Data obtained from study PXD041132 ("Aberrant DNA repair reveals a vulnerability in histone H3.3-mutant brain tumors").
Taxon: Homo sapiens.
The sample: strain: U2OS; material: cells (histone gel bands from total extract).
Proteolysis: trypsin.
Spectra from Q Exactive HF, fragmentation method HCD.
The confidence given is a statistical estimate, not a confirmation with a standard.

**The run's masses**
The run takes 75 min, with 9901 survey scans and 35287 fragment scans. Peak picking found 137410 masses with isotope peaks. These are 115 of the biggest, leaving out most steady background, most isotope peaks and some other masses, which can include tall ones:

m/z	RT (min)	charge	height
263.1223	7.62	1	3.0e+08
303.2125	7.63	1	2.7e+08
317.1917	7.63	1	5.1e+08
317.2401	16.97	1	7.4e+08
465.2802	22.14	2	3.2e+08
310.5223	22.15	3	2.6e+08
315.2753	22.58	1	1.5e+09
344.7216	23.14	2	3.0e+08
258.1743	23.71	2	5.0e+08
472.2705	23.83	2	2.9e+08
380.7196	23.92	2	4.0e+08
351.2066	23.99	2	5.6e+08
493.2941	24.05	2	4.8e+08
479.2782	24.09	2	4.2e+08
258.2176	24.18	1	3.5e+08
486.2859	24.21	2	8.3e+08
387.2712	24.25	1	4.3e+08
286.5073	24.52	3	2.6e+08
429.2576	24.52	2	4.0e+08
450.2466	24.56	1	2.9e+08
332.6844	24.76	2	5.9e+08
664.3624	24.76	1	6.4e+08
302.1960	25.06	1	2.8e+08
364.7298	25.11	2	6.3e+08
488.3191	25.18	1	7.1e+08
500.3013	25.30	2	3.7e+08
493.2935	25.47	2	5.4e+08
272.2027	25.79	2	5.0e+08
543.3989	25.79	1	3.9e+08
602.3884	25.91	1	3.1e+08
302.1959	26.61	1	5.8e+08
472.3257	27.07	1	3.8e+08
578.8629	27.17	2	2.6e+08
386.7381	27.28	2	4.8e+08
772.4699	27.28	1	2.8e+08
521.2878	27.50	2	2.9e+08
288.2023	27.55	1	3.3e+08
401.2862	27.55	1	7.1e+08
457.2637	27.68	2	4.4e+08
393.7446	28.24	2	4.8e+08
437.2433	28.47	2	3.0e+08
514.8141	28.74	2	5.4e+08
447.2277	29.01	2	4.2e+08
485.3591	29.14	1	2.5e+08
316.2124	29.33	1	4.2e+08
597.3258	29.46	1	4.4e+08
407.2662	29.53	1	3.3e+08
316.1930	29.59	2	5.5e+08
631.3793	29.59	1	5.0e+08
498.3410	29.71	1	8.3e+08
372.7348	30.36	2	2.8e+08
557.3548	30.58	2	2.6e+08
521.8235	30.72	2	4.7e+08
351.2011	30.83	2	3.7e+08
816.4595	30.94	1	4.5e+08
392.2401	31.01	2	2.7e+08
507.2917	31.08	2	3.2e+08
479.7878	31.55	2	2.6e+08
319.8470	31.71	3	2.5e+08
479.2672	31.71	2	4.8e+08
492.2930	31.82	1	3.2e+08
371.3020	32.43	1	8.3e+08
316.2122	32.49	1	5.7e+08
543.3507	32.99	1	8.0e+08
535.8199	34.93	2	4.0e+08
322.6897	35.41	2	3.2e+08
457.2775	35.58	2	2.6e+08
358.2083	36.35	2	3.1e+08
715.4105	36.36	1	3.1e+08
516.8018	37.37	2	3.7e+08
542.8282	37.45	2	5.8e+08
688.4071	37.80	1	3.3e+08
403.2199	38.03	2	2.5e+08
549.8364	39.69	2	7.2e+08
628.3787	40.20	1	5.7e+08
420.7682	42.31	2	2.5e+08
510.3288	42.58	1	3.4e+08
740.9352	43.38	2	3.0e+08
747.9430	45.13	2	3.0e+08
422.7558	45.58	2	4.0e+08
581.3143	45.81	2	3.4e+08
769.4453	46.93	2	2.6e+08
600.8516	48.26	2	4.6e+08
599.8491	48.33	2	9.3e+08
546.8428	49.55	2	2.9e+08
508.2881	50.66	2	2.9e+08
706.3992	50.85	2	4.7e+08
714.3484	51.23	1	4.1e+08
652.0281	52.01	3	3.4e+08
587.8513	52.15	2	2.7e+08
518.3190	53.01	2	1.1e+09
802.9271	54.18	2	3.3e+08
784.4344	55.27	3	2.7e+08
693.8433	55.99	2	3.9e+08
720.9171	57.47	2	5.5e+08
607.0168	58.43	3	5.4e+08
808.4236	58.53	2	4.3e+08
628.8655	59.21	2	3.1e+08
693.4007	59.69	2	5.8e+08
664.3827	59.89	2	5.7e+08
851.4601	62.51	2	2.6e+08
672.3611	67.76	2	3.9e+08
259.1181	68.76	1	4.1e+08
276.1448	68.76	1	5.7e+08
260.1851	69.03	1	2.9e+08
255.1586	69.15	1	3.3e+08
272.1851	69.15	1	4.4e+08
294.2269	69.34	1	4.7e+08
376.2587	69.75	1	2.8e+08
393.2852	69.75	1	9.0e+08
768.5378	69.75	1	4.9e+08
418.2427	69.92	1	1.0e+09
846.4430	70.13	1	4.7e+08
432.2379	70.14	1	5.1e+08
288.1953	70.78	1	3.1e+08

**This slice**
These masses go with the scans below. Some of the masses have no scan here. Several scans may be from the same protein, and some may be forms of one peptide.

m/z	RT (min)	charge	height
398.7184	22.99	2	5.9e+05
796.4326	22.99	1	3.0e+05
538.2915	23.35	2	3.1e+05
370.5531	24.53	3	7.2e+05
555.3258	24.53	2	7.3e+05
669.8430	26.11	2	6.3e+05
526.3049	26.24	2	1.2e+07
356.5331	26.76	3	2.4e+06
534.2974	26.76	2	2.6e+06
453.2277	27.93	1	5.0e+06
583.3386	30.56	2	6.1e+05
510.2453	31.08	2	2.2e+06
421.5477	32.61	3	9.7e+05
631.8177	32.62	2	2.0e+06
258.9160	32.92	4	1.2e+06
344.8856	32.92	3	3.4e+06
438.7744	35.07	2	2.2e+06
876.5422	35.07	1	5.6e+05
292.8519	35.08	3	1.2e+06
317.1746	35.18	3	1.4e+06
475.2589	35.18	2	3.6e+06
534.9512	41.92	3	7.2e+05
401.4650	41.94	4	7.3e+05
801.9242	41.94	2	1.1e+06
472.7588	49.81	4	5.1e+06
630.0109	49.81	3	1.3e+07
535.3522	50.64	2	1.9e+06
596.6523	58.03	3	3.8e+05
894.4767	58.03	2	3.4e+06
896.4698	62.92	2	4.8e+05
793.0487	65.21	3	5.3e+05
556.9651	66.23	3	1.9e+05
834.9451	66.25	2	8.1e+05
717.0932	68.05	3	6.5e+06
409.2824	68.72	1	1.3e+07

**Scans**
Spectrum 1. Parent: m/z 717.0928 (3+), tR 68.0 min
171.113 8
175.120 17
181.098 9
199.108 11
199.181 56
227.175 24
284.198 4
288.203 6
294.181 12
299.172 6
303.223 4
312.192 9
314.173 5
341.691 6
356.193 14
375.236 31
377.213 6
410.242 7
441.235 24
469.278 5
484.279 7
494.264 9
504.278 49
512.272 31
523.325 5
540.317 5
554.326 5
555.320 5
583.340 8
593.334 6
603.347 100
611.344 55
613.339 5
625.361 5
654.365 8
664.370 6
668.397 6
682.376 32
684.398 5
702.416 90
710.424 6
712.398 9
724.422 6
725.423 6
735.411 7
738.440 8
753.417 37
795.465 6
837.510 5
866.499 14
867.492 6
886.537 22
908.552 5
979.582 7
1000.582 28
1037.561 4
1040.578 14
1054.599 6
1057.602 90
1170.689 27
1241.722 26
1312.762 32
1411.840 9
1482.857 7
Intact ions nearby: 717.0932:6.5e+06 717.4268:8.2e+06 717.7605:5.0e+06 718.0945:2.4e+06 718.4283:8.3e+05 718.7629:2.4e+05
Sequence: ILPTLEAVAALGNK[Propionyl]VVESLR [good]
Marked peaks: 603.347 -> y5+; 1057.602 -> y9+; 702.416 -> y6+; 199.181 -> a2+; 611.344 -> int(PTLEAV); 504.278 -> y4+; 1312.762 -> y12+; 512.272 -> int(PTLEA); 375.236 -> y3+; 1000.582 -> y8+; 1170.689 -> y10+; 1241.722 -> y11+; 227.175 -> b2+; 441.235 -> int(PTLE); 886.537 -> y7+; 175.120 -> y1+; 356.193 -> int(GNK[Propionyl]); 1040.578 -> y9-NH3+; 294.181 -> int(LPT-H2O); 199.108 -> int(PT); 312.192 -> int(LPT); 1411.840 -> y13+; 181.098 -> int(PT-H2O); 738.440 -> b7+; 171.113 -> int(AV); 1482.857 -> y14+; 979.582 -> b10+; 288.203 -> y2+; 299.172 -> int(NK[Propionyl]); 908.552 -> b9+; 469.278 -> int(LGNK[Propionyl]); 837.510 -> b8+; 684.398 -> y6-H2O+; 314.173 -> int(LEA); 284.198 -> int(K[Propionyl]V)

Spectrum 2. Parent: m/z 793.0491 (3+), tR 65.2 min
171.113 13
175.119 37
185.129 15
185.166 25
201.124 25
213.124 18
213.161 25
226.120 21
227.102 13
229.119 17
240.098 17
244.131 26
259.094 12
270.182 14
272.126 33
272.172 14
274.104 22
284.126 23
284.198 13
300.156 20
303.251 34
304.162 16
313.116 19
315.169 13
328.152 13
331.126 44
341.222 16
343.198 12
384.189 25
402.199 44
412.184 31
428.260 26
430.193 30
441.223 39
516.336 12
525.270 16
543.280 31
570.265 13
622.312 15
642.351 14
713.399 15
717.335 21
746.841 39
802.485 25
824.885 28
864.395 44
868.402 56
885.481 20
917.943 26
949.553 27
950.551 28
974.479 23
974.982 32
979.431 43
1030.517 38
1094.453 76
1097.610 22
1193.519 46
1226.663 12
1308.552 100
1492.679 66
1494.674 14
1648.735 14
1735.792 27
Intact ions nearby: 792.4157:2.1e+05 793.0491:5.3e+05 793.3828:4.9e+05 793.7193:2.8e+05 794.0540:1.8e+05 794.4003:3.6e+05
Sequence: SADGVIVSGVK[Propionyl]DVDDFFEHER [good]
Marked peaks: 1308.552 -> y10+; 1094.453 -> y8+; 1492.679 -> y11+; 868.402 -> y14++; 1193.519 -> y9+; 864.395 -> y6+; 402.199 -> a5+; 331.126 -> b4+; 979.431 -> y7+; 441.223 -> y3+; 746.841 -> y11++; 175.119 -> y1+; 272.126 -> int(DGV); 974.982 -> y16++ isotope; 412.184 -> b5-H2O+; 543.280 -> b6+; 430.193 -> b5+; 824.885 -> y13++; 1735.792 -> y14+; 244.131 -> int(VSG); 917.943 -> y15++; 185.166 -> int(VI-CO); 213.161 -> int(VI); 974.479 -> y16++; 274.104 -> b3+; 226.120 -> int(VSG-H2O); 717.335 -> y5+; 885.481 -> b10+; 300.156 -> int(K[Propionyl]D); 313.116 -> b4-H2O+; 525.270 -> b6-H2O+; 304.162 -> y2+; 341.222 -> int(GVK[Propionyl]); 642.351 -> b7+; 270.182 -> int(GVI); 284.198 -> int(VK[Propionyl]); 570.265 -> y4+; 343.198 -> int(VSGV)

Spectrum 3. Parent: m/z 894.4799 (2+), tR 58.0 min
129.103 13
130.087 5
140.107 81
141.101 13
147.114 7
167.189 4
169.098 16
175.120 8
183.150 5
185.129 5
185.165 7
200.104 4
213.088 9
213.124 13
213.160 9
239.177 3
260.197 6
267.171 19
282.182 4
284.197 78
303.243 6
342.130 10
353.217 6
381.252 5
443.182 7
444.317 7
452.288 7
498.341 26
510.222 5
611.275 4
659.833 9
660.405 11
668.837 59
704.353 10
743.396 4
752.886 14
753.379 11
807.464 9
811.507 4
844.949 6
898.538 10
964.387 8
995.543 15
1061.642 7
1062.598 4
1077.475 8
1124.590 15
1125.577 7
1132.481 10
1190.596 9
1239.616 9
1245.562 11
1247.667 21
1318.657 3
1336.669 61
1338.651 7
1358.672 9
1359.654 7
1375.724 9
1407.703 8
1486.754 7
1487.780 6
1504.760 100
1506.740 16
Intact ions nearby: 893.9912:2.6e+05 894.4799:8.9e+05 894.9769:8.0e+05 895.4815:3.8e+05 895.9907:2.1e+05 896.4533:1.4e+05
Sequence: VK[Propionyl]PAPDETSFSEALLK [good]
Marked peaks: 1504.760 -> y14+; 284.197 -> b2+; 1336.669 -> y12+; 668.837 -> y12++; 267.171 -> b2-NH3+; 169.098 -> int(PA); 995.543 -> y9+; 1124.590 -> y10+; 752.886 -> y14++; 141.101 -> int(PA-CO); 129.103 -> y1-H2O+; 704.353 -> y13++; 342.130 -> int(PDE); 1239.616 -> y11+; 659.833 -> y12-H2O++; 213.088 -> int(PD); 807.464 -> y7+; 1407.703 -> y13+; 1486.754 -> y14-H2O+; 443.182 -> int(PDET); 147.114 -> y1+; 452.288 -> b4+; 444.317 -> y4+; 844.949 -> y15++; 353.217 -> int(K[Propionyl]PA); 260.197 -> y2+; 381.252 -> b3+; 185.129 -> int(AL); 130.087 -> y1-NH3+; 510.222 -> int(PAPDE); 282.182 -> int(K[Propionyl]P); 1318.657 -> y12-H2O+

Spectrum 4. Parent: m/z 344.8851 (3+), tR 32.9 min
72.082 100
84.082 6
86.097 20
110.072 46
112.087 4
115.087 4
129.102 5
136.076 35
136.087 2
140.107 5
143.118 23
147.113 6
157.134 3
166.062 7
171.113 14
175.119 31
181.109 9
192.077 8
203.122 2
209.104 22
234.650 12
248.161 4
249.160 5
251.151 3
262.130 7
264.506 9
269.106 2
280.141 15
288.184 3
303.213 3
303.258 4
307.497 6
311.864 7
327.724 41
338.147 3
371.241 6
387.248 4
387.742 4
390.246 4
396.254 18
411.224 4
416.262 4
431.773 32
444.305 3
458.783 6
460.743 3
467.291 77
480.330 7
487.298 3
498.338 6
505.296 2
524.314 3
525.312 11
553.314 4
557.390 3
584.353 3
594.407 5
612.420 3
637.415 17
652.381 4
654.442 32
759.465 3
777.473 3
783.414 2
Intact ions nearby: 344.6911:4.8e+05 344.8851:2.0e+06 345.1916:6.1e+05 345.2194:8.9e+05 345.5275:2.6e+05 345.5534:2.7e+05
Sequence: VAAHPILRR [firm]
Marked peaks: 72.082 -> V immonium; 467.291 -> y8++; 110.072 -> H immonium; 327.724 -> y5++; 654.442 -> y5+; 431.773 -> y7++; 175.119 -> y1+; 143.118 -> a2+; 209.104 -> int(AH); 86.097 -> L/I immonium; 396.254 -> y6++; 637.415 -> y5-NH3+; 280.141 -> int(AAH); 171.113 -> b2+; 181.109 -> int(AH-CO); 264.506 -> y6+++; 480.330 -> int(PILR); 311.864 -> y8+++; 458.783 -> y8-NH3++; 387.742 -> y6-NH3++; 112.087 -> R-NH3 immonium; 444.305 -> y3+; 288.184 -> y7+++; 557.390 -> y4+

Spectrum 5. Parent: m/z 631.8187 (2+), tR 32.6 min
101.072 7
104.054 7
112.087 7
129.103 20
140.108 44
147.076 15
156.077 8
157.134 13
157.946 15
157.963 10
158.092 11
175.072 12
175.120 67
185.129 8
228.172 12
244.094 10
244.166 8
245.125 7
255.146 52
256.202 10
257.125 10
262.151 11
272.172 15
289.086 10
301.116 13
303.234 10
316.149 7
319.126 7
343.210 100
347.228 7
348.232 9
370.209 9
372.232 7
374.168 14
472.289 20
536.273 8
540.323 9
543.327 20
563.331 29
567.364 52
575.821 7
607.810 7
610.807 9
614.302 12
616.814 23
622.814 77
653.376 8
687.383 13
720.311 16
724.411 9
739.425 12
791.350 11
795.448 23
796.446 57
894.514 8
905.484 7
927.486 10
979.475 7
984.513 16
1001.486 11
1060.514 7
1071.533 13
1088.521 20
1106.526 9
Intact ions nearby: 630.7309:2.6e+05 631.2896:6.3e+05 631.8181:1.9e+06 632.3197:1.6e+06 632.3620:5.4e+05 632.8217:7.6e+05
Sequence: SSSGMGGRAPLSR [firm]
Marked peaks: 622.814 -> precursor-H2O++; 175.120 -> y1+; 796.446 -> y8-NH3+; 543.327 -> y5+; 472.289 -> y4+; 1088.521 -> b12+; 720.311 -> b8+; 984.513 -> y10-NH3+; 147.076 -> a2+; 301.116 -> b4-H2O+; 1071.533 -> y11-NH3+; 739.425 -> y7-NH3+; 175.072 -> b2+; 1001.486 -> b11+; 262.151 -> y2+; 791.350 -> b9+; 158.092 -> y1-NH3+; 927.486 -> y9-NH3+; 244.094 -> b3-H2O+; 536.273 -> y11-NH3++; 319.126 -> b4+; 112.087 -> R-NH3 immonium; 245.125 -> y2-NH3+; 104.054 -> M immonium

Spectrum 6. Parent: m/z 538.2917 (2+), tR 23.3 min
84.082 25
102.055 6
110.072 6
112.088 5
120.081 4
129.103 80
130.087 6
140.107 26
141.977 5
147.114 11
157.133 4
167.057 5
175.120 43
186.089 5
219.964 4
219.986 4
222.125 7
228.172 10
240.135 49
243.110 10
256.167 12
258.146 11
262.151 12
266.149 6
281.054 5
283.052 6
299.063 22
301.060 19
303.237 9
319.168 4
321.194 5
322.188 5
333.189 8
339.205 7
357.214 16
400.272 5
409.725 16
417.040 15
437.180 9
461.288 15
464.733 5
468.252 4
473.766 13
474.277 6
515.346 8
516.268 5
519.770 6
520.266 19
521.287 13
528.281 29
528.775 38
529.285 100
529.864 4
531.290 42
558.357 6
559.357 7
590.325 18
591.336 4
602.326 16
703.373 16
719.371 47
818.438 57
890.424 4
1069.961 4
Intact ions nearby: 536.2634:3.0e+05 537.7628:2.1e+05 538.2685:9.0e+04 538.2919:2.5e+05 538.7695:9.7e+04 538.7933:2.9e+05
Sequence: EKVEEKASR [firm]
Marked peaks: 529.285 -> precursor-H2O++; 818.438 -> y7+; 240.135 -> b2-H2O+; 719.371 -> y6+; 175.120 -> y1+; 84.082 -> K-NH3 immonium; 590.325 -> y5+; 409.725 -> y7++; 357.214 -> b3+; 461.288 -> y4+; 473.766 -> y8++; 262.151 -> y2+; 258.146 -> b2+; 228.172 -> int(KV); 333.189 -> y3+; 339.205 -> b3-H2O+; 102.055 -> a1+; 112.088 -> R-NH3 immonium; 468.252 -> b4-H2O+

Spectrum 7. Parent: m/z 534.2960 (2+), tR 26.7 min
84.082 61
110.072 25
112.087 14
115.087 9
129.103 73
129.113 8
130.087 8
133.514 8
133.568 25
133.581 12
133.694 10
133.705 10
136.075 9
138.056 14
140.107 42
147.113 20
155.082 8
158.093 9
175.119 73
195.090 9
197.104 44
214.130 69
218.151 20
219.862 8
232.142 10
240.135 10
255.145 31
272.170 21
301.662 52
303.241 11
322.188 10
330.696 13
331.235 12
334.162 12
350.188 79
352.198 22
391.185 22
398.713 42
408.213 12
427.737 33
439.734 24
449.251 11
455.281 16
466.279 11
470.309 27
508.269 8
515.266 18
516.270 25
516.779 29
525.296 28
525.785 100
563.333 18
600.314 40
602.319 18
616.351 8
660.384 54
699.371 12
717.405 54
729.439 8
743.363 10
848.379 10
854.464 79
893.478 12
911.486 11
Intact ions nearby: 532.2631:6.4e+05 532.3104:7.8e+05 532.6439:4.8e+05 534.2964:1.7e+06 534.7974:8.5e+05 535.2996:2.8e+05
Sequence: GRHGPPPPPR [firm]
Marked peaks: 525.785 -> precursor-NH3++; 350.188 -> b7++; 854.464 -> y8+; 175.119 -> y1+; 214.130 -> b2+; 717.405 -> y7+; 660.384 -> y6+; 301.662 -> b6++; 197.104 -> b2-NH3+; 398.713 -> b8++; 427.737 -> y8++; 255.145 -> y2-NH3+; 525.296 -> precursor-H2O++; 110.072 -> H immonium; 391.185 -> b4-NH3+; 352.198 -> y3-NH3+; 272.170 -> y2+; 563.333 -> y5+; 602.319 -> b6+; 112.087 -> R-NH3 immonium; 330.696 -> y6++; 408.213 -> b4+; 334.162 -> b3-NH3+; 893.478 -> b9+; 699.371 -> b7+; 466.279 -> y4+; 449.251 -> y4-NH3+; 158.093 -> y1-NH3+; 195.090 -> int(HG); 155.082 -> int(GP); 129.113 -> R immonium

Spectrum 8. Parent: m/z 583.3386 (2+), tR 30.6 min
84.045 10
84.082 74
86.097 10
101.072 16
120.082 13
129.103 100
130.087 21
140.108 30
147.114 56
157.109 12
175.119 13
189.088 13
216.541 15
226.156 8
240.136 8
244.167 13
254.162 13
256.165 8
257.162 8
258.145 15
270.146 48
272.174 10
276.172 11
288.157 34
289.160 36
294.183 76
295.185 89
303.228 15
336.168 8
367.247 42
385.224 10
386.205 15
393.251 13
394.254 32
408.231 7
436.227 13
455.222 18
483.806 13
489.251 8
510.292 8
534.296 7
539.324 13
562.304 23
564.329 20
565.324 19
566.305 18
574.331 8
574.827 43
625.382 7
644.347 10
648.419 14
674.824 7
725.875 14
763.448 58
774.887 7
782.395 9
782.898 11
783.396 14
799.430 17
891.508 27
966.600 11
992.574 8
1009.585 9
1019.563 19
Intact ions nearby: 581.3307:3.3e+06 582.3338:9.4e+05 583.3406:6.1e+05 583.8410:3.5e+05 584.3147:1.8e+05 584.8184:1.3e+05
Sequence: RPLPK[Propionyl]DQQK [good]
Marked peaks: 129.103 -> y1-H2O+; 84.082 -> K-NH3 immonium; 763.448 -> b6+; 147.114 -> y1+; 574.827 -> precursor-NH3++; 367.247 -> b3+; 891.508 -> b7+; 130.087 -> y1-NH3+; 1019.563 -> b8+; 799.430 -> y6+; 101.072 -> Q immonium; 386.205 -> y3-NH3+; 258.145 -> y2-NH3+; 648.419 -> b5+; 254.162 -> b2+; 84.045 -> Q-NH3 immonium; 385.224 -> y3-H2O+; 86.097 -> L/I immonium; 1009.585 -> y8+; 782.395 -> y6-NH3+; 574.331 -> precursor-H2O++; 257.162 -> y2-H2O+; 510.292 -> b8++

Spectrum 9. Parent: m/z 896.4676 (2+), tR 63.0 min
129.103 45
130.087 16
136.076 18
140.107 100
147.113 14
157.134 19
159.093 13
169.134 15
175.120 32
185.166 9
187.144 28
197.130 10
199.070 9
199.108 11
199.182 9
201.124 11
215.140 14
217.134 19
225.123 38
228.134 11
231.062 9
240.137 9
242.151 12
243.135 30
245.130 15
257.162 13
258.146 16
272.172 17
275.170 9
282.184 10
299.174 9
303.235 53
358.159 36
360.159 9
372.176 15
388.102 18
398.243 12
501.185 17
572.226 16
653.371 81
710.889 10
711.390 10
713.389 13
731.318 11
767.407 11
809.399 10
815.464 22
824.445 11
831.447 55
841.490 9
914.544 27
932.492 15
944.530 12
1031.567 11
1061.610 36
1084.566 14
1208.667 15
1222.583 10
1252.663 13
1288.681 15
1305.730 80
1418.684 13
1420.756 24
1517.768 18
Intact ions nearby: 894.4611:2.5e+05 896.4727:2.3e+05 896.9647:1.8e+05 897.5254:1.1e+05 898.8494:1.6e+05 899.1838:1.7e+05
Sequence: [Acetyl]-SLEDPFFVVRGEVQK [firm]
Marked peaks: 653.371 -> y11++; 1305.730 -> y11+; 129.103 -> y1-H2O+; 225.123 -> b2-H2O+; 1061.610 -> y9+; 358.159 -> int(LED); 243.135 -> b2+; 914.544 -> y8+; 1420.756 -> y12+; 815.464 -> y7+; 1517.768 -> b13+; 130.087 -> y1-NH3+; 258.146 -> y2-NH3+; 1208.667 -> y10+; 1288.681 -> y11-NH3+; 372.176 -> b3+; 215.140 -> a2+; 147.113 -> y1+; 1418.684 -> b12+; 257.162 -> y2-H2O+; 731.318 -> b6+; 711.390 -> y12++ isotope; 710.889 -> y12++; 275.170 -> y2+

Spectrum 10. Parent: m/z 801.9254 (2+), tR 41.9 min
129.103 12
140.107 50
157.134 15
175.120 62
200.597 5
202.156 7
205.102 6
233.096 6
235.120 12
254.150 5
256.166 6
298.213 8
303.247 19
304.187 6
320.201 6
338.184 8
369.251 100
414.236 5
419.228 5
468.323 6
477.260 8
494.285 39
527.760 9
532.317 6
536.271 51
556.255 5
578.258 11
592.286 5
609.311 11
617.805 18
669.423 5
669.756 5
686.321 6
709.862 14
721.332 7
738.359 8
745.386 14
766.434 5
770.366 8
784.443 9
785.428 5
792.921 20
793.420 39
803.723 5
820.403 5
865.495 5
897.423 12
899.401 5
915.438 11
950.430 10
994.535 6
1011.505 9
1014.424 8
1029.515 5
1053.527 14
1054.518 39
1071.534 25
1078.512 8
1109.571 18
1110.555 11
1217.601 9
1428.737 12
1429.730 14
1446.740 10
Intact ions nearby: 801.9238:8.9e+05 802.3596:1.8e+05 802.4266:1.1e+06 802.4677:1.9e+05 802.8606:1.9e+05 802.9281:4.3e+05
Sequence: IAK[Propionyl]YPHVEDYRR [good]
Marked peaks: 369.251 -> b3+; 175.120 -> y1+; 536.271 -> y8++; 793.420 -> precursor-NH3++; 494.285 -> y3+; 1054.518 -> y8-NH3+; 1071.534 -> y8+; 792.921 -> precursor-H2O++; 617.805 -> y9++; 1109.571 -> b9+; 157.134 -> a2+; 745.386 -> y11++; 1053.527 -> y8-H2O+; 1429.730 -> b11+ isotope; 709.862 -> y10++; 1428.737 -> b11+; 235.120 -> int(PH); 578.258 -> int(PHVED); 609.311 -> y4+; 527.760 -> y8-NH3++; 477.260 -> y3-NH3+; 738.359 -> y5+; 721.332 -> y5-NH3+; 994.535 -> b8+; 532.317 -> b4+; 256.166 -> int(AK[Propionyl]); 419.228 -> int(AK[Propionyl]Y); 766.434 -> b6+; 865.495 -> b7+; 592.286 -> y4-NH3+; 820.403 -> y6-NH3+

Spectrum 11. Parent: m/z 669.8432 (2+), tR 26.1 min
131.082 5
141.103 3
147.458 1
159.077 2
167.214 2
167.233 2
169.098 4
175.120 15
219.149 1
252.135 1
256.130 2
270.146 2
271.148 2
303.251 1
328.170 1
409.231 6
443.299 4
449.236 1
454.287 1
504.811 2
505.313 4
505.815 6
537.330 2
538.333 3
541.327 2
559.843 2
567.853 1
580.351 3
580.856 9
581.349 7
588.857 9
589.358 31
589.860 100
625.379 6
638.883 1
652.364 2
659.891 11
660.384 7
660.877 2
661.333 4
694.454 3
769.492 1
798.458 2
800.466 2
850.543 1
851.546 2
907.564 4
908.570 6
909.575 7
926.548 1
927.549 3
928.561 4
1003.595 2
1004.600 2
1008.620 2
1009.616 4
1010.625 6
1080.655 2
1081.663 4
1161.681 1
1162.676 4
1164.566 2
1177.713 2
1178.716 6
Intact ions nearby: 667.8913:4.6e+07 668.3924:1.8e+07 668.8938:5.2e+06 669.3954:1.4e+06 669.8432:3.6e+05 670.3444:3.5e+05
Sequence: VFTTNNGRHHR [tentative]
Marked peaks: 175.120 -> y1+; 661.333 -> precursor-NH3++; 1164.566 -> b10+; 449.236 -> b4+; 219.149 -> a2+

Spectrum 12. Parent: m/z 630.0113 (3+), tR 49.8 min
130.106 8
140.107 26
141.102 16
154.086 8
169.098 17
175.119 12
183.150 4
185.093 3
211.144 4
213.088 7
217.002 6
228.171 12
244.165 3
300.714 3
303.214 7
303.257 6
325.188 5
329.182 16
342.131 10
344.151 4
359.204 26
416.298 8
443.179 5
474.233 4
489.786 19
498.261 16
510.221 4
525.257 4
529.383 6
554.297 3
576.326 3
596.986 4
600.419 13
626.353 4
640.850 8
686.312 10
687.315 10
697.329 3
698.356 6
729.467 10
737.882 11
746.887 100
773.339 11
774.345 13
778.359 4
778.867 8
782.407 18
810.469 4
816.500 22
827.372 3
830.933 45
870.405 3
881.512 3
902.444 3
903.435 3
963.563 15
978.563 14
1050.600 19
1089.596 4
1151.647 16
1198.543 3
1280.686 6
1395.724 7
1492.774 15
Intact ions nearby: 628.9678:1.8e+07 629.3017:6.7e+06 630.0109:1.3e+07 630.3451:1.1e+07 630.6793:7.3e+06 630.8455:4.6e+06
Sequence: VKPAPDETSFSEALLKR [firm]
Marked peaks: 746.887 -> y13++; 830.933 -> y15++; 816.500 -> y7+; 1050.600 -> y9+; 782.407 -> y14++; 169.098 -> int(PA); 141.102 -> int(PA-CO); 1151.647 -> y10+; 1492.774 -> y13+; 963.563 -> y8+; 600.419 -> y5+; 175.119 -> y1+; 228.171 -> b2+; 737.882 -> y13-H2O++; 342.131 -> int(PDE); 729.467 -> y6+; 416.298 -> y3+; 640.850 -> y11++; 303.214 -> y2+; 213.088 -> int(PD); 1395.724 -> y12+; 1280.686 -> y11+; 529.383 -> y4+; 698.356 -> y12++; 443.179 -> int(PDET); 596.986 -> y16+++; 211.144 -> b2-NH3+; 510.221 -> int(PAPDE); 185.093 -> int(PD-CO); 576.326 -> y10++; 300.714 -> y5++

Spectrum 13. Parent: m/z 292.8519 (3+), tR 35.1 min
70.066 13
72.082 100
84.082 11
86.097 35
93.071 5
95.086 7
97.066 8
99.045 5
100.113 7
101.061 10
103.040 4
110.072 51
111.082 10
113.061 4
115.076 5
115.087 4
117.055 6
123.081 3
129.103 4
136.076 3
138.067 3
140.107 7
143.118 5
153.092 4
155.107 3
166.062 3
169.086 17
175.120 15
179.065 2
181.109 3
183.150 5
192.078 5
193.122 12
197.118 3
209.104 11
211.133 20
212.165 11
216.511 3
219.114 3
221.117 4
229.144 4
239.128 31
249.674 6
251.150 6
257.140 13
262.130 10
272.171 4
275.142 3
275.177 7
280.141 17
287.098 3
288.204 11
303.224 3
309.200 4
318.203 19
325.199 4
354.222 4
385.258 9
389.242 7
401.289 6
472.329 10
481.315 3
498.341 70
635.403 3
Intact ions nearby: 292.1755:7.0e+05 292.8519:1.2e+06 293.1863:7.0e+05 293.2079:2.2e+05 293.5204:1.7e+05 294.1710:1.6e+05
Compared with scan 4, this peptide measures about 156.10 Da lighter. Shared peaks include that scan's y1+. Shifted by that mass, divided by the ion's charge: scan 4's y3+ to 288.204 (y2+ here), y4+ to 401.289 (y3+ here), y5+ to 498.341 (y4+ here), y5++ to 249.674 (y4++ here), y6++ to 318.203 (y5++ here).
Sequence: VAAHPILR [firm]
Marked peaks: 72.082 -> V immonium; 498.341 -> y4+; 110.072 -> H immonium; 86.097 -> L/I immonium; 318.203 -> y5++; 280.141 -> int(AAH); 175.120 -> y1+; 70.066 -> P immonium; 288.204 -> y2+; 209.104 -> int(AH); 389.242 -> y7++; 249.674 -> y4++; 401.289 -> y3+; 143.118 -> a2+; 635.403 -> y5+; 181.109 -> int(AH-CO); 481.315 -> y4-NH3+

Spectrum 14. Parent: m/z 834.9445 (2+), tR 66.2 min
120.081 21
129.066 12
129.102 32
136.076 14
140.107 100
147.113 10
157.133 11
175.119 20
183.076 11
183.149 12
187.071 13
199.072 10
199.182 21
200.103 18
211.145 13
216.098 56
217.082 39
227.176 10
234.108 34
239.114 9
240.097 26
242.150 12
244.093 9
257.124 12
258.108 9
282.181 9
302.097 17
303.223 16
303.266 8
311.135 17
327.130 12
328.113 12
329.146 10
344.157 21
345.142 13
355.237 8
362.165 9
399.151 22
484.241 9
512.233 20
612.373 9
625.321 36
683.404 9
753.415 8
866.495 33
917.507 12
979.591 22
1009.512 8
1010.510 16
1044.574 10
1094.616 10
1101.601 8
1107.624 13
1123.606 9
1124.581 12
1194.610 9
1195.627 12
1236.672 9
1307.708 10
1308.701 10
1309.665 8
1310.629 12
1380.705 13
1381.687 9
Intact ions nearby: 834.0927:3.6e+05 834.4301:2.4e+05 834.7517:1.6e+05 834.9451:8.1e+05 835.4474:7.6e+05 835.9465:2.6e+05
Sequence: ADDPLLKLLQEAQQS [firm]
Marked peaks: 216.098 -> y2-H2O+; 217.082 -> y2-NH3+; 625.321 -> b6+; 234.108 -> y2+; 866.495 -> b8+; 399.151 -> b4+; 979.591 -> b9+; 344.157 -> y3-H2O+; 512.233 -> b5+; 311.135 -> int(QEA-H2O); 302.097 -> b3+; 187.071 -> b2+; 345.142 -> y3-NH3+; 1107.624 -> b10+; 328.113 -> int(DDP); 1308.701 -> b12+ isotope; 1307.708 -> b12+; 329.146 -> int(QEA); 1044.574 -> y9+; 484.241 -> a5+; 362.165 -> y3+; 1236.672 -> b11+; 753.415 -> b7+

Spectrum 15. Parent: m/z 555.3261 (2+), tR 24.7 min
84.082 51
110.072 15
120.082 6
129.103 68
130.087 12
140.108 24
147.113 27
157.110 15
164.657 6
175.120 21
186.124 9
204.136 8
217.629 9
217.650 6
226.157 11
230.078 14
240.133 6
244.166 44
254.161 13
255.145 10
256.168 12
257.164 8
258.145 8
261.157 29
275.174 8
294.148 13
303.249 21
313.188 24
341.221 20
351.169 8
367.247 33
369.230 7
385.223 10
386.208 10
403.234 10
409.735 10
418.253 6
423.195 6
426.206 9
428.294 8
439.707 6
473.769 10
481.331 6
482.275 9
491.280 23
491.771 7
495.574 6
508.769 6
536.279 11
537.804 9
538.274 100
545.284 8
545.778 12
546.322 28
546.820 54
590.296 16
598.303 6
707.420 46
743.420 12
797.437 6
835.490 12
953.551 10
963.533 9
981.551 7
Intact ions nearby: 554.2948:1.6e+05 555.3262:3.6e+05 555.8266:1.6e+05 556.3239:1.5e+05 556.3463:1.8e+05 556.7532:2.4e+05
Relative to scan 8, the neutral mass is about 56.03 Da lighter. Recurring here: scan 8's b2+, b3+ and y1+. Shifted by that mass, divided by the ion's charge: scan 8's b6+ to 707.420, b7+ to 835.490, b8+ to 963.533, b8++ to 482.275, y6+ to 743.420.
Sequence: RPLPKDQQK [firm]
Marked peaks: 129.103 -> y1-H2O+; 546.820 -> precursor-NH3++; 84.082 -> K-NH3 immonium; 707.420 -> b6+; 367.247 -> b3+; 546.322 -> precursor-H2O++; 147.113 -> y1+; 254.161 -> b2+; 743.420 -> y6+; 130.087 -> y1-NH3+; 835.490 -> b7+; 386.208 -> y3-NH3+; 385.223 -> y3-H2O+; 409.735 -> b7-NH3++; 473.769 -> b8-NH3++; 953.551 -> y8+; 403.234 -> y3+; 963.533 -> b8+; 482.275 -> b8++; 275.174 -> y2+; 257.164 -> y2-H2O+; 258.145 -> y2-NH3+; 418.253 -> b7++

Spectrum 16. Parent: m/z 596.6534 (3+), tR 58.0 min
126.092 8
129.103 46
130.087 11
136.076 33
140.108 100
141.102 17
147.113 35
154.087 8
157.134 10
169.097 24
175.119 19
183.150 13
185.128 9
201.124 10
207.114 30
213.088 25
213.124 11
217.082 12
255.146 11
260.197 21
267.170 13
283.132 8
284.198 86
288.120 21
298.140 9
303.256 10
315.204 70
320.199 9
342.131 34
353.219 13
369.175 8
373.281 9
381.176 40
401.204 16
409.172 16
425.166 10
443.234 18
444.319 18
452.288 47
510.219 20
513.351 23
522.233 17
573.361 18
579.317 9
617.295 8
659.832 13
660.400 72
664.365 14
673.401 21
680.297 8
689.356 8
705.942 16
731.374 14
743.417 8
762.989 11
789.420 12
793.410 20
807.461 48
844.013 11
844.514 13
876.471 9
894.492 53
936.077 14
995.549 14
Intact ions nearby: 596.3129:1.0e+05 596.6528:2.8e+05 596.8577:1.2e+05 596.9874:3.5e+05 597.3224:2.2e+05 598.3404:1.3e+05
The same neutral mass as scan 3, at another charge and at about the same time. The peaks in common include scan 3's b2+, b4+, y1+, y2+, y4+, y7+ and y9+.
Sequence: VK[Propionyl]PAPDETSFSEALLK [good]
Marked peaks: 284.198 -> b2+; 660.400 -> y6+; 894.492 -> y8+; 807.461 -> y7+; 452.288 -> b4+; 129.103 -> y1-H2O+; 381.176 -> int(PAPD); 147.113 -> y1+; 342.131 -> int(PDE); 260.197 -> y2+; 288.120 -> int(SEA); 510.219 -> int(PAPDE); 793.410 -> b7+; 444.319 -> y4+; 573.361 -> y5+; 401.204 -> int(SEAL); 664.365 -> b6+; 995.549 -> y9+; 659.832 -> y12-H2O++; 267.170 -> b2-NH3+; 353.219 -> int(K[Propionyl]PA); 130.087 -> y1-NH3+; 373.281 -> y3+

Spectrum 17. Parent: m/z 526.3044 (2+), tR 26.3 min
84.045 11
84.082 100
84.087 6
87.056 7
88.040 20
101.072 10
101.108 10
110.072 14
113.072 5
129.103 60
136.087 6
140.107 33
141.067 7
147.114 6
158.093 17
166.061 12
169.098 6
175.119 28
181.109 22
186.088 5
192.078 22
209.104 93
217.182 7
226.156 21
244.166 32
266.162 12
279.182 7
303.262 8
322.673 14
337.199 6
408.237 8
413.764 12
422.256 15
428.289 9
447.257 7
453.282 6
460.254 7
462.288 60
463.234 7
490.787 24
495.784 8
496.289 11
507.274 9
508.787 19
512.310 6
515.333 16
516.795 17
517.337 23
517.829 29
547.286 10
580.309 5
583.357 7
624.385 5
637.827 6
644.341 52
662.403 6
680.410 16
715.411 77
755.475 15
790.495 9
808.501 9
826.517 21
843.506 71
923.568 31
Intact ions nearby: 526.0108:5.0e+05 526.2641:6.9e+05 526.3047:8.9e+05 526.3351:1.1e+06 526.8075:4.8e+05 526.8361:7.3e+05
Sequence: AHKAEGK[Propionyl]VR [good]
Marked peaks: 84.082 -> K-NH3 immonium; 209.104 -> b2+; 715.411 -> y6+; 843.506 -> y7+; 175.119 -> y1+; 490.787 -> y8++; 181.109 -> a2+; 158.093 -> y1-NH3+; 515.333 -> y4+; 422.256 -> y7++; 110.072 -> H immonium; 84.045 -> E-H2O immonium; 101.108 -> K immonium; 408.237 -> b4+; 337.199 -> b3+

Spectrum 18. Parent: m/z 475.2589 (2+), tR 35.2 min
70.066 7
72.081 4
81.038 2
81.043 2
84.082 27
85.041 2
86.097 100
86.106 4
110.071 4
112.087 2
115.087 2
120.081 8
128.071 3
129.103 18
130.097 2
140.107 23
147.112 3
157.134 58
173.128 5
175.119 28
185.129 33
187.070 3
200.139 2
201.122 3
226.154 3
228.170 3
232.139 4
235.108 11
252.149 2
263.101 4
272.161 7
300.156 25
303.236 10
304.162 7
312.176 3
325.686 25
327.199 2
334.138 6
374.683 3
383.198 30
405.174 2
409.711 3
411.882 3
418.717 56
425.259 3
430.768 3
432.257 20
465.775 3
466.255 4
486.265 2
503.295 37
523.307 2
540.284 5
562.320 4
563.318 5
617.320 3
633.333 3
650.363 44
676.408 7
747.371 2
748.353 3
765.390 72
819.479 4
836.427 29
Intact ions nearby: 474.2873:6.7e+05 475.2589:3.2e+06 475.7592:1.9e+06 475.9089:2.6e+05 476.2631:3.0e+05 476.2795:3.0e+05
Sequence: LADFAKER [firm]
Marked peaks: 86.097 -> L/I immonium; 765.390 -> y6+; 157.134 -> a2+; 418.717 -> y7++; 650.363 -> y5+; 503.295 -> y4+; 185.129 -> b2+; 383.198 -> y6++; 836.427 -> y7+; 175.119 -> y1+; 84.082 -> K-NH3 immonium; 300.156 -> b3+; 325.686 -> y5++; 432.257 -> y3+; 235.108 -> int(DF-CO); 120.081 -> F immonium; 272.161 -> a3+; 304.162 -> y2+; 334.138 -> int(ADF); 263.101 -> int(DF); 466.255 -> precursor-H2O++; 374.683 -> y6-NH3++; 187.070 -> int(AD); 409.711 -> y7-H2O++; 633.333 -> y5-NH3+; 252.149 -> y4++; 200.139 -> int(AK); 112.087 -> R-NH3 immonium; 486.265 -> y4-NH3+

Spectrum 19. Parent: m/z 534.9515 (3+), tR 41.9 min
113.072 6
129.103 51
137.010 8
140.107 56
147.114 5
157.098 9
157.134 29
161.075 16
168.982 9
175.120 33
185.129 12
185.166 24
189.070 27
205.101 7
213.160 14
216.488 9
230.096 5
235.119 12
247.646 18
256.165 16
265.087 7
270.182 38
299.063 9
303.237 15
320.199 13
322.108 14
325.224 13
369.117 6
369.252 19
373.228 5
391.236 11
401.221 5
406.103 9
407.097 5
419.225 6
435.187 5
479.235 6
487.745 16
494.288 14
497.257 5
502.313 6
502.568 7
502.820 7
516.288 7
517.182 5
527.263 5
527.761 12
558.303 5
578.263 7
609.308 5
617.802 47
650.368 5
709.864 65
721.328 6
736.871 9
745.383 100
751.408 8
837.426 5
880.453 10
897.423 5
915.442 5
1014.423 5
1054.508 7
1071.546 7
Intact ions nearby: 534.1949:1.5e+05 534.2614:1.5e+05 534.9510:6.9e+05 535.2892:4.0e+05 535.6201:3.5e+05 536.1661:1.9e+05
Same neutral mass as scan 10, in a different charge state and at about the same time. Shared peaks include that scan's b3+, y1+, y3+, y4+, y8+, y9++, y10++ and y11++.
Sequence: IAK[Propionyl]YPHVEDYRR [good]
Marked peaks: 745.383 -> y11++; 709.864 -> y10++; 617.802 -> y9++; 175.120 -> y1+; 157.134 -> a2+; 369.252 -> b3+; 247.646 -> y3++; 487.745 -> y7++; 256.165 -> int(AK[Propionyl]); 494.288 -> y3+; 185.129 -> b2+; 235.119 -> int(PH); 527.761 -> y8-NH3++; 736.871 -> y11-NH3++; 1071.546 -> y8+; 578.263 -> int(PHVED); 1054.508 -> y8-NH3+; 721.328 -> y5-NH3+; 479.235 -> y7-NH3++; 527.263 -> y8-H2O++; 609.308 -> y4+; 497.257 -> y11+++; 837.426 -> y6+

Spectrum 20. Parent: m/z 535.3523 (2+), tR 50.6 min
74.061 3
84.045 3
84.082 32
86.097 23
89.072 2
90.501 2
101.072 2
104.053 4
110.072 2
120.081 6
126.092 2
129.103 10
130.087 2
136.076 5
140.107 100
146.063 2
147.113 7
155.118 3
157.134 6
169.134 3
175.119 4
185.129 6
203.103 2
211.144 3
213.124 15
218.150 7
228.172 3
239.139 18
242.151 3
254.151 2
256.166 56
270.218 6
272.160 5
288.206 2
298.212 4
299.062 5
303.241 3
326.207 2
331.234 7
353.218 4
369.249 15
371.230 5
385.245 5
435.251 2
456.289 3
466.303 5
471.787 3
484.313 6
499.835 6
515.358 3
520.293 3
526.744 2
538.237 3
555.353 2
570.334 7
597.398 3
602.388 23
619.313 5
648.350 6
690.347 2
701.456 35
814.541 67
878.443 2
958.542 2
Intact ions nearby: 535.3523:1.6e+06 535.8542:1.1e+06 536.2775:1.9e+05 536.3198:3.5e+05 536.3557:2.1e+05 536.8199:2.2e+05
Sequence: AK[Propionyl]LVSK[Propionyl]IAK [good]
Marked peaks: 814.541 -> y7+; 256.166 -> b2+; 701.456 -> y6+; 84.082 -> K-NH3 immonium; 86.097 -> L/I immonium; 602.388 -> y5+; 239.139 -> b2-NH3+; 369.249 -> b3+; 129.103 -> y1-H2O+; 147.113 -> y1+; 331.234 -> y3+; 218.150 -> y2+; 157.134 -> int(IA-CO); 484.313 -> int(K[Propionyl]LVS); 499.835 -> y8++; 185.129 -> int(IA); 270.218 -> int(K[Propionyl]L-CO); 385.245 -> int(SK[Propionyl]I); 272.160 -> int(SK[Propionyl]); 371.230 -> int(VSK[Propionyl]); 353.218 -> int(VSK[Propionyl]-H2O); 298.212 -> int(K[Propionyl]L); 515.358 -> y4+; 228.172 -> a2+; 130.087 -> y1-NH3+; 254.151 -> int(SK[Propionyl]-H2O); 555.353 -> b5+

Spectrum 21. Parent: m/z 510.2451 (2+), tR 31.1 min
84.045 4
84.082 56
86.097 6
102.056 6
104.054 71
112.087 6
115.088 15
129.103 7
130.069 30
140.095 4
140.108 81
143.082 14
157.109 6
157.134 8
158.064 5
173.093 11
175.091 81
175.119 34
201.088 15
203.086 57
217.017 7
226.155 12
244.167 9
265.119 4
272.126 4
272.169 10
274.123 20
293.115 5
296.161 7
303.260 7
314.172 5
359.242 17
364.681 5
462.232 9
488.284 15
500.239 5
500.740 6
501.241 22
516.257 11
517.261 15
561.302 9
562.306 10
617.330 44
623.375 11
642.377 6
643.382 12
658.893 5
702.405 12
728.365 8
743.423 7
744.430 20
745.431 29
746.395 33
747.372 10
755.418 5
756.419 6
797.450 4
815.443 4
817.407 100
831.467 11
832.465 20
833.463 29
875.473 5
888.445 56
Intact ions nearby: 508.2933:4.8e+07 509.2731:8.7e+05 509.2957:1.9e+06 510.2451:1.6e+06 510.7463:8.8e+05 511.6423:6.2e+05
Sequence: MAAEEEK[Propionyl]R [good]
Marked peaks: 817.407 -> y6+; 175.091 -> a2+; 104.054 -> M immonium; 203.086 -> b2+; 888.445 -> y7+; 617.330 -> y4+; 175.119 -> y1+; 501.241 -> precursor-H2O++; 274.123 -> b3+; 359.242 -> y2+; 488.284 -> y3+; 201.088 -> int(AE); 115.088 -> int(AA-CO); 143.082 -> int(AA); 173.093 -> int(AE-CO); 728.365 -> y5-H2O+; 296.161 -> int(EK[Propionyl]-H2O); 157.109 -> y1-H2O+; 102.056 -> E immonium; 112.087 -> R-NH3 immonium; 364.681 -> y5-H2O++; 314.172 -> int(EK[Propionyl]); 84.045 -> E-H2O immonium; 272.126 -> int(AAE)

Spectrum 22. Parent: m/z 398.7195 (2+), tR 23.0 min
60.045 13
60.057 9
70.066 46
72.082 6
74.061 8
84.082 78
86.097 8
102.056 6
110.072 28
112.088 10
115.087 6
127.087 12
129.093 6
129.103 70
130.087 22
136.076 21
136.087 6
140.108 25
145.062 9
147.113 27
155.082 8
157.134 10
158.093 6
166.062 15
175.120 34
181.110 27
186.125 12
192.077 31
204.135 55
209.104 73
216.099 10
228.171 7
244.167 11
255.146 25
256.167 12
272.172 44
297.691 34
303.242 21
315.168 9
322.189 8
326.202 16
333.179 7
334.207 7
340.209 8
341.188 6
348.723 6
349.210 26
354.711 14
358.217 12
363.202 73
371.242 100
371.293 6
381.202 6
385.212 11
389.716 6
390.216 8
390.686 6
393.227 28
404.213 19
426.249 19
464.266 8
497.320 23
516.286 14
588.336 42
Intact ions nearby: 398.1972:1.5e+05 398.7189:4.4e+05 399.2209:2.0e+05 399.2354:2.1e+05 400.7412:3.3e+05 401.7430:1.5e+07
Compared with scan 17, the neutral mass is about 255.17 Da lighter. Recurring here: that scan's b2+. Shifted by that mass, divided by the ion's charge: that scan's y7+ to 588.336 (y5+ here), y8++ to 363.202 (y6++ here).
Sequence: AHK[Propionyl]AEGK [good]
Marked peaks: 84.082 -> K-NH3 immonium; 363.202 -> y6++; 209.104 -> b2+; 129.103 -> y1-H2O+; 204.135 -> y2+; 588.336 -> y5+; 393.227 -> b3+; 110.072 -> H immonium; 147.113 -> y1+; 181.110 -> a2+; 130.087 -> y1-NH3+; 404.213 -> y4+; 186.125 -> y2-H2O+; 385.212 -> int(K[Propionyl]AE); 315.168 -> y3-H2O+; 464.266 -> b4+; 333.179 -> y3+; 102.056 -> E immonium; 389.716 -> precursor-H2O++

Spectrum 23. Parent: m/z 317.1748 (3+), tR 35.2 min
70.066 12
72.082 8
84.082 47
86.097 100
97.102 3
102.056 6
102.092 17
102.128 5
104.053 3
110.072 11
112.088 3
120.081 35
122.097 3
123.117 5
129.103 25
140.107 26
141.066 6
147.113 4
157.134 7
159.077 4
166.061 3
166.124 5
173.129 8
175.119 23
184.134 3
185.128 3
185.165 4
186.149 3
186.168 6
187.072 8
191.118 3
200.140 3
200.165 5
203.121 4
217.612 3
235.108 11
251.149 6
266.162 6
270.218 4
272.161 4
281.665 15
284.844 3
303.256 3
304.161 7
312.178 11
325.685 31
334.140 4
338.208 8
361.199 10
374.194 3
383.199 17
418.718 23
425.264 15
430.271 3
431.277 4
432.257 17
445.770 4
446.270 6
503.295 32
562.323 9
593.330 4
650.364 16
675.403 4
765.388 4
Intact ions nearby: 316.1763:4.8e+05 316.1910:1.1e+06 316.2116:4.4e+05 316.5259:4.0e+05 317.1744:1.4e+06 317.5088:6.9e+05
The same neutral mass as scan 18, in a different charge state and at about the same time. Recurring here: that scan's y2+, y3+, y4+, y5+, y5++, y6+, y6++ and y7++.
Sequence: LADFAKER [firm]
Marked peaks: 86.097 -> L/I immonium; 84.082 -> K-NH3 immonium; 120.081 -> F immonium; 503.295 -> y4+; 325.685 -> y5++; 418.718 -> y7++; 175.119 -> y1+; 383.199 -> y6++; 432.257 -> y3+; 650.364 -> y5+; 187.072 -> int(AD); 157.134 -> a2+; 304.161 -> y2+; 102.056 -> E immonium; 765.388 -> y6+; 159.077 -> int(AD-CO); 334.140 -> int(ADF); 272.161 -> a3+; 185.128 -> b2+; 200.140 -> int(AK); 112.088 -> R-NH3 immonium; 374.194 -> y6-H2O++

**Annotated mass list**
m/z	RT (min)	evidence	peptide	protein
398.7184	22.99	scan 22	AHK[Propionyl]AEGK	PRDX5
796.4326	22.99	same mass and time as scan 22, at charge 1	AHK[Propionyl]AEGK	PRDX5
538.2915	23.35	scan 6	EKVEEKASR	PTMS
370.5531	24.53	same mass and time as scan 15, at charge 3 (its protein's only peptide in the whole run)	RPLPKDQQK	CKS2 (rests on one peptide)
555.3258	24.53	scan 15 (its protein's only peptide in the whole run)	RPLPKDQQK	CKS2 (rests on one peptide)
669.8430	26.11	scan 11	VFTTNNGRHHR (uncertain)	SAP18 (or a close relative), if the peptide is right
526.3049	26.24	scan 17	AHKAEGK[Propionyl]VR	PRDX5
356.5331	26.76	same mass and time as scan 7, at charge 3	GRHGPPPPPR	RBMXL1
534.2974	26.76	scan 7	GRHGPPPPPR	RBMXL1
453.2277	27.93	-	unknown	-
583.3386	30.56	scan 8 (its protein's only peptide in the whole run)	RPLPK[Propionyl]DQQK	CKS2 (rests on one peptide)
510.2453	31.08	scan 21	MAAEEEK[Propionyl]R	ADSL
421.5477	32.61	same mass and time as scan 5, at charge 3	SSSGMGGRAPLSR	RBMXL1
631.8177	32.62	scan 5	SSSGMGGRAPLSR	RBMXL1
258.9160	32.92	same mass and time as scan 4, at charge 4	VAAHPILRR	SNX6
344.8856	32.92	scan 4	VAAHPILRR	SNX6
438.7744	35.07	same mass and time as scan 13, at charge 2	VAAHPILR	SNX6
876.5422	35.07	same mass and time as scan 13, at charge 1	VAAHPILR	SNX6
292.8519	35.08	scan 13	VAAHPILR	SNX6
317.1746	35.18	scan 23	LADFAKER	ADSL
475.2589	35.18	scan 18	LADFAKER	ADSL
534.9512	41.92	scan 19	IAK[Propionyl]YPHVEDYRR	PSME3
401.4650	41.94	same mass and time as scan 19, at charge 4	IAK[Propionyl]YPHVEDYRR	PSME3
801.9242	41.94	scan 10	IAK[Propionyl]YPHVEDYRR	PSME3
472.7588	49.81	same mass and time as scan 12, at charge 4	VKPAPDETSFSEALLKR	ILF2
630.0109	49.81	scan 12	VKPAPDETSFSEALLKR	ILF2
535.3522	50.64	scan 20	AK[Propionyl]LVSK[Propionyl]IAK	PSME3
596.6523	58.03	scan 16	VK[Propionyl]PAPDETSFSEALLK	ILF2
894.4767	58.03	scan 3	VK[Propionyl]PAPDETSFSEALLK	ILF2
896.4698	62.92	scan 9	[Acetyl]-SLEDPFFVVRGEVQK	STX10
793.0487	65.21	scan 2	SADGVIVSGVK[Propionyl]DVDDFFEHER	SNX6
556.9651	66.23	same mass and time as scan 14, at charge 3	ADDPLLKLLQEAQQS	DCPS
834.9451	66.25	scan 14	ADDPLLKLLQEAQQS	DCPS
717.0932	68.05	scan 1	ILPTLEAVAALGNK[Propionyl]VVESLR	ILF2
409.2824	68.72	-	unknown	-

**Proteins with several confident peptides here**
- Scans 1, 3, 12 and 16: 3 peptides of Interleukin enhancer-binding factor 2 (ILF2, Q12905). These scans cover residues 44-60 and 128-147 of its 390 residues.
- Scans 2, 4 and 13: 3 peptides of Sorting nexin-6 (SNX6, Q9UNH7). These scans cover residues 151-159 and 194-214 of its 406 residues.
- Scans 5 and 7: 2 peptides of RNA binding motif protein, X-linked-like-1 (RBMXL1, Q96E39). These scans cover residues 92-101 and 173-185 of its 390 residues.
- Scans 10, 19 and 20: 2 peptides of Proteasome activator complex subunit 3 (PSME3, P61289). These scans cover residues 187-204 of its 254 residues.
- Scans 17 and 22: 2 peptides of Peroxiredoxin-5, mitochondrial (PRDX5, P30044). These scans cover residues 140-148 of its 214 residues.
- Scans 18, 21 and 23: 2 peptides of Adenylosuccinate lyase (ADSL, P30566). These scans cover residues 76-83 and 142-149 of its 484 residues.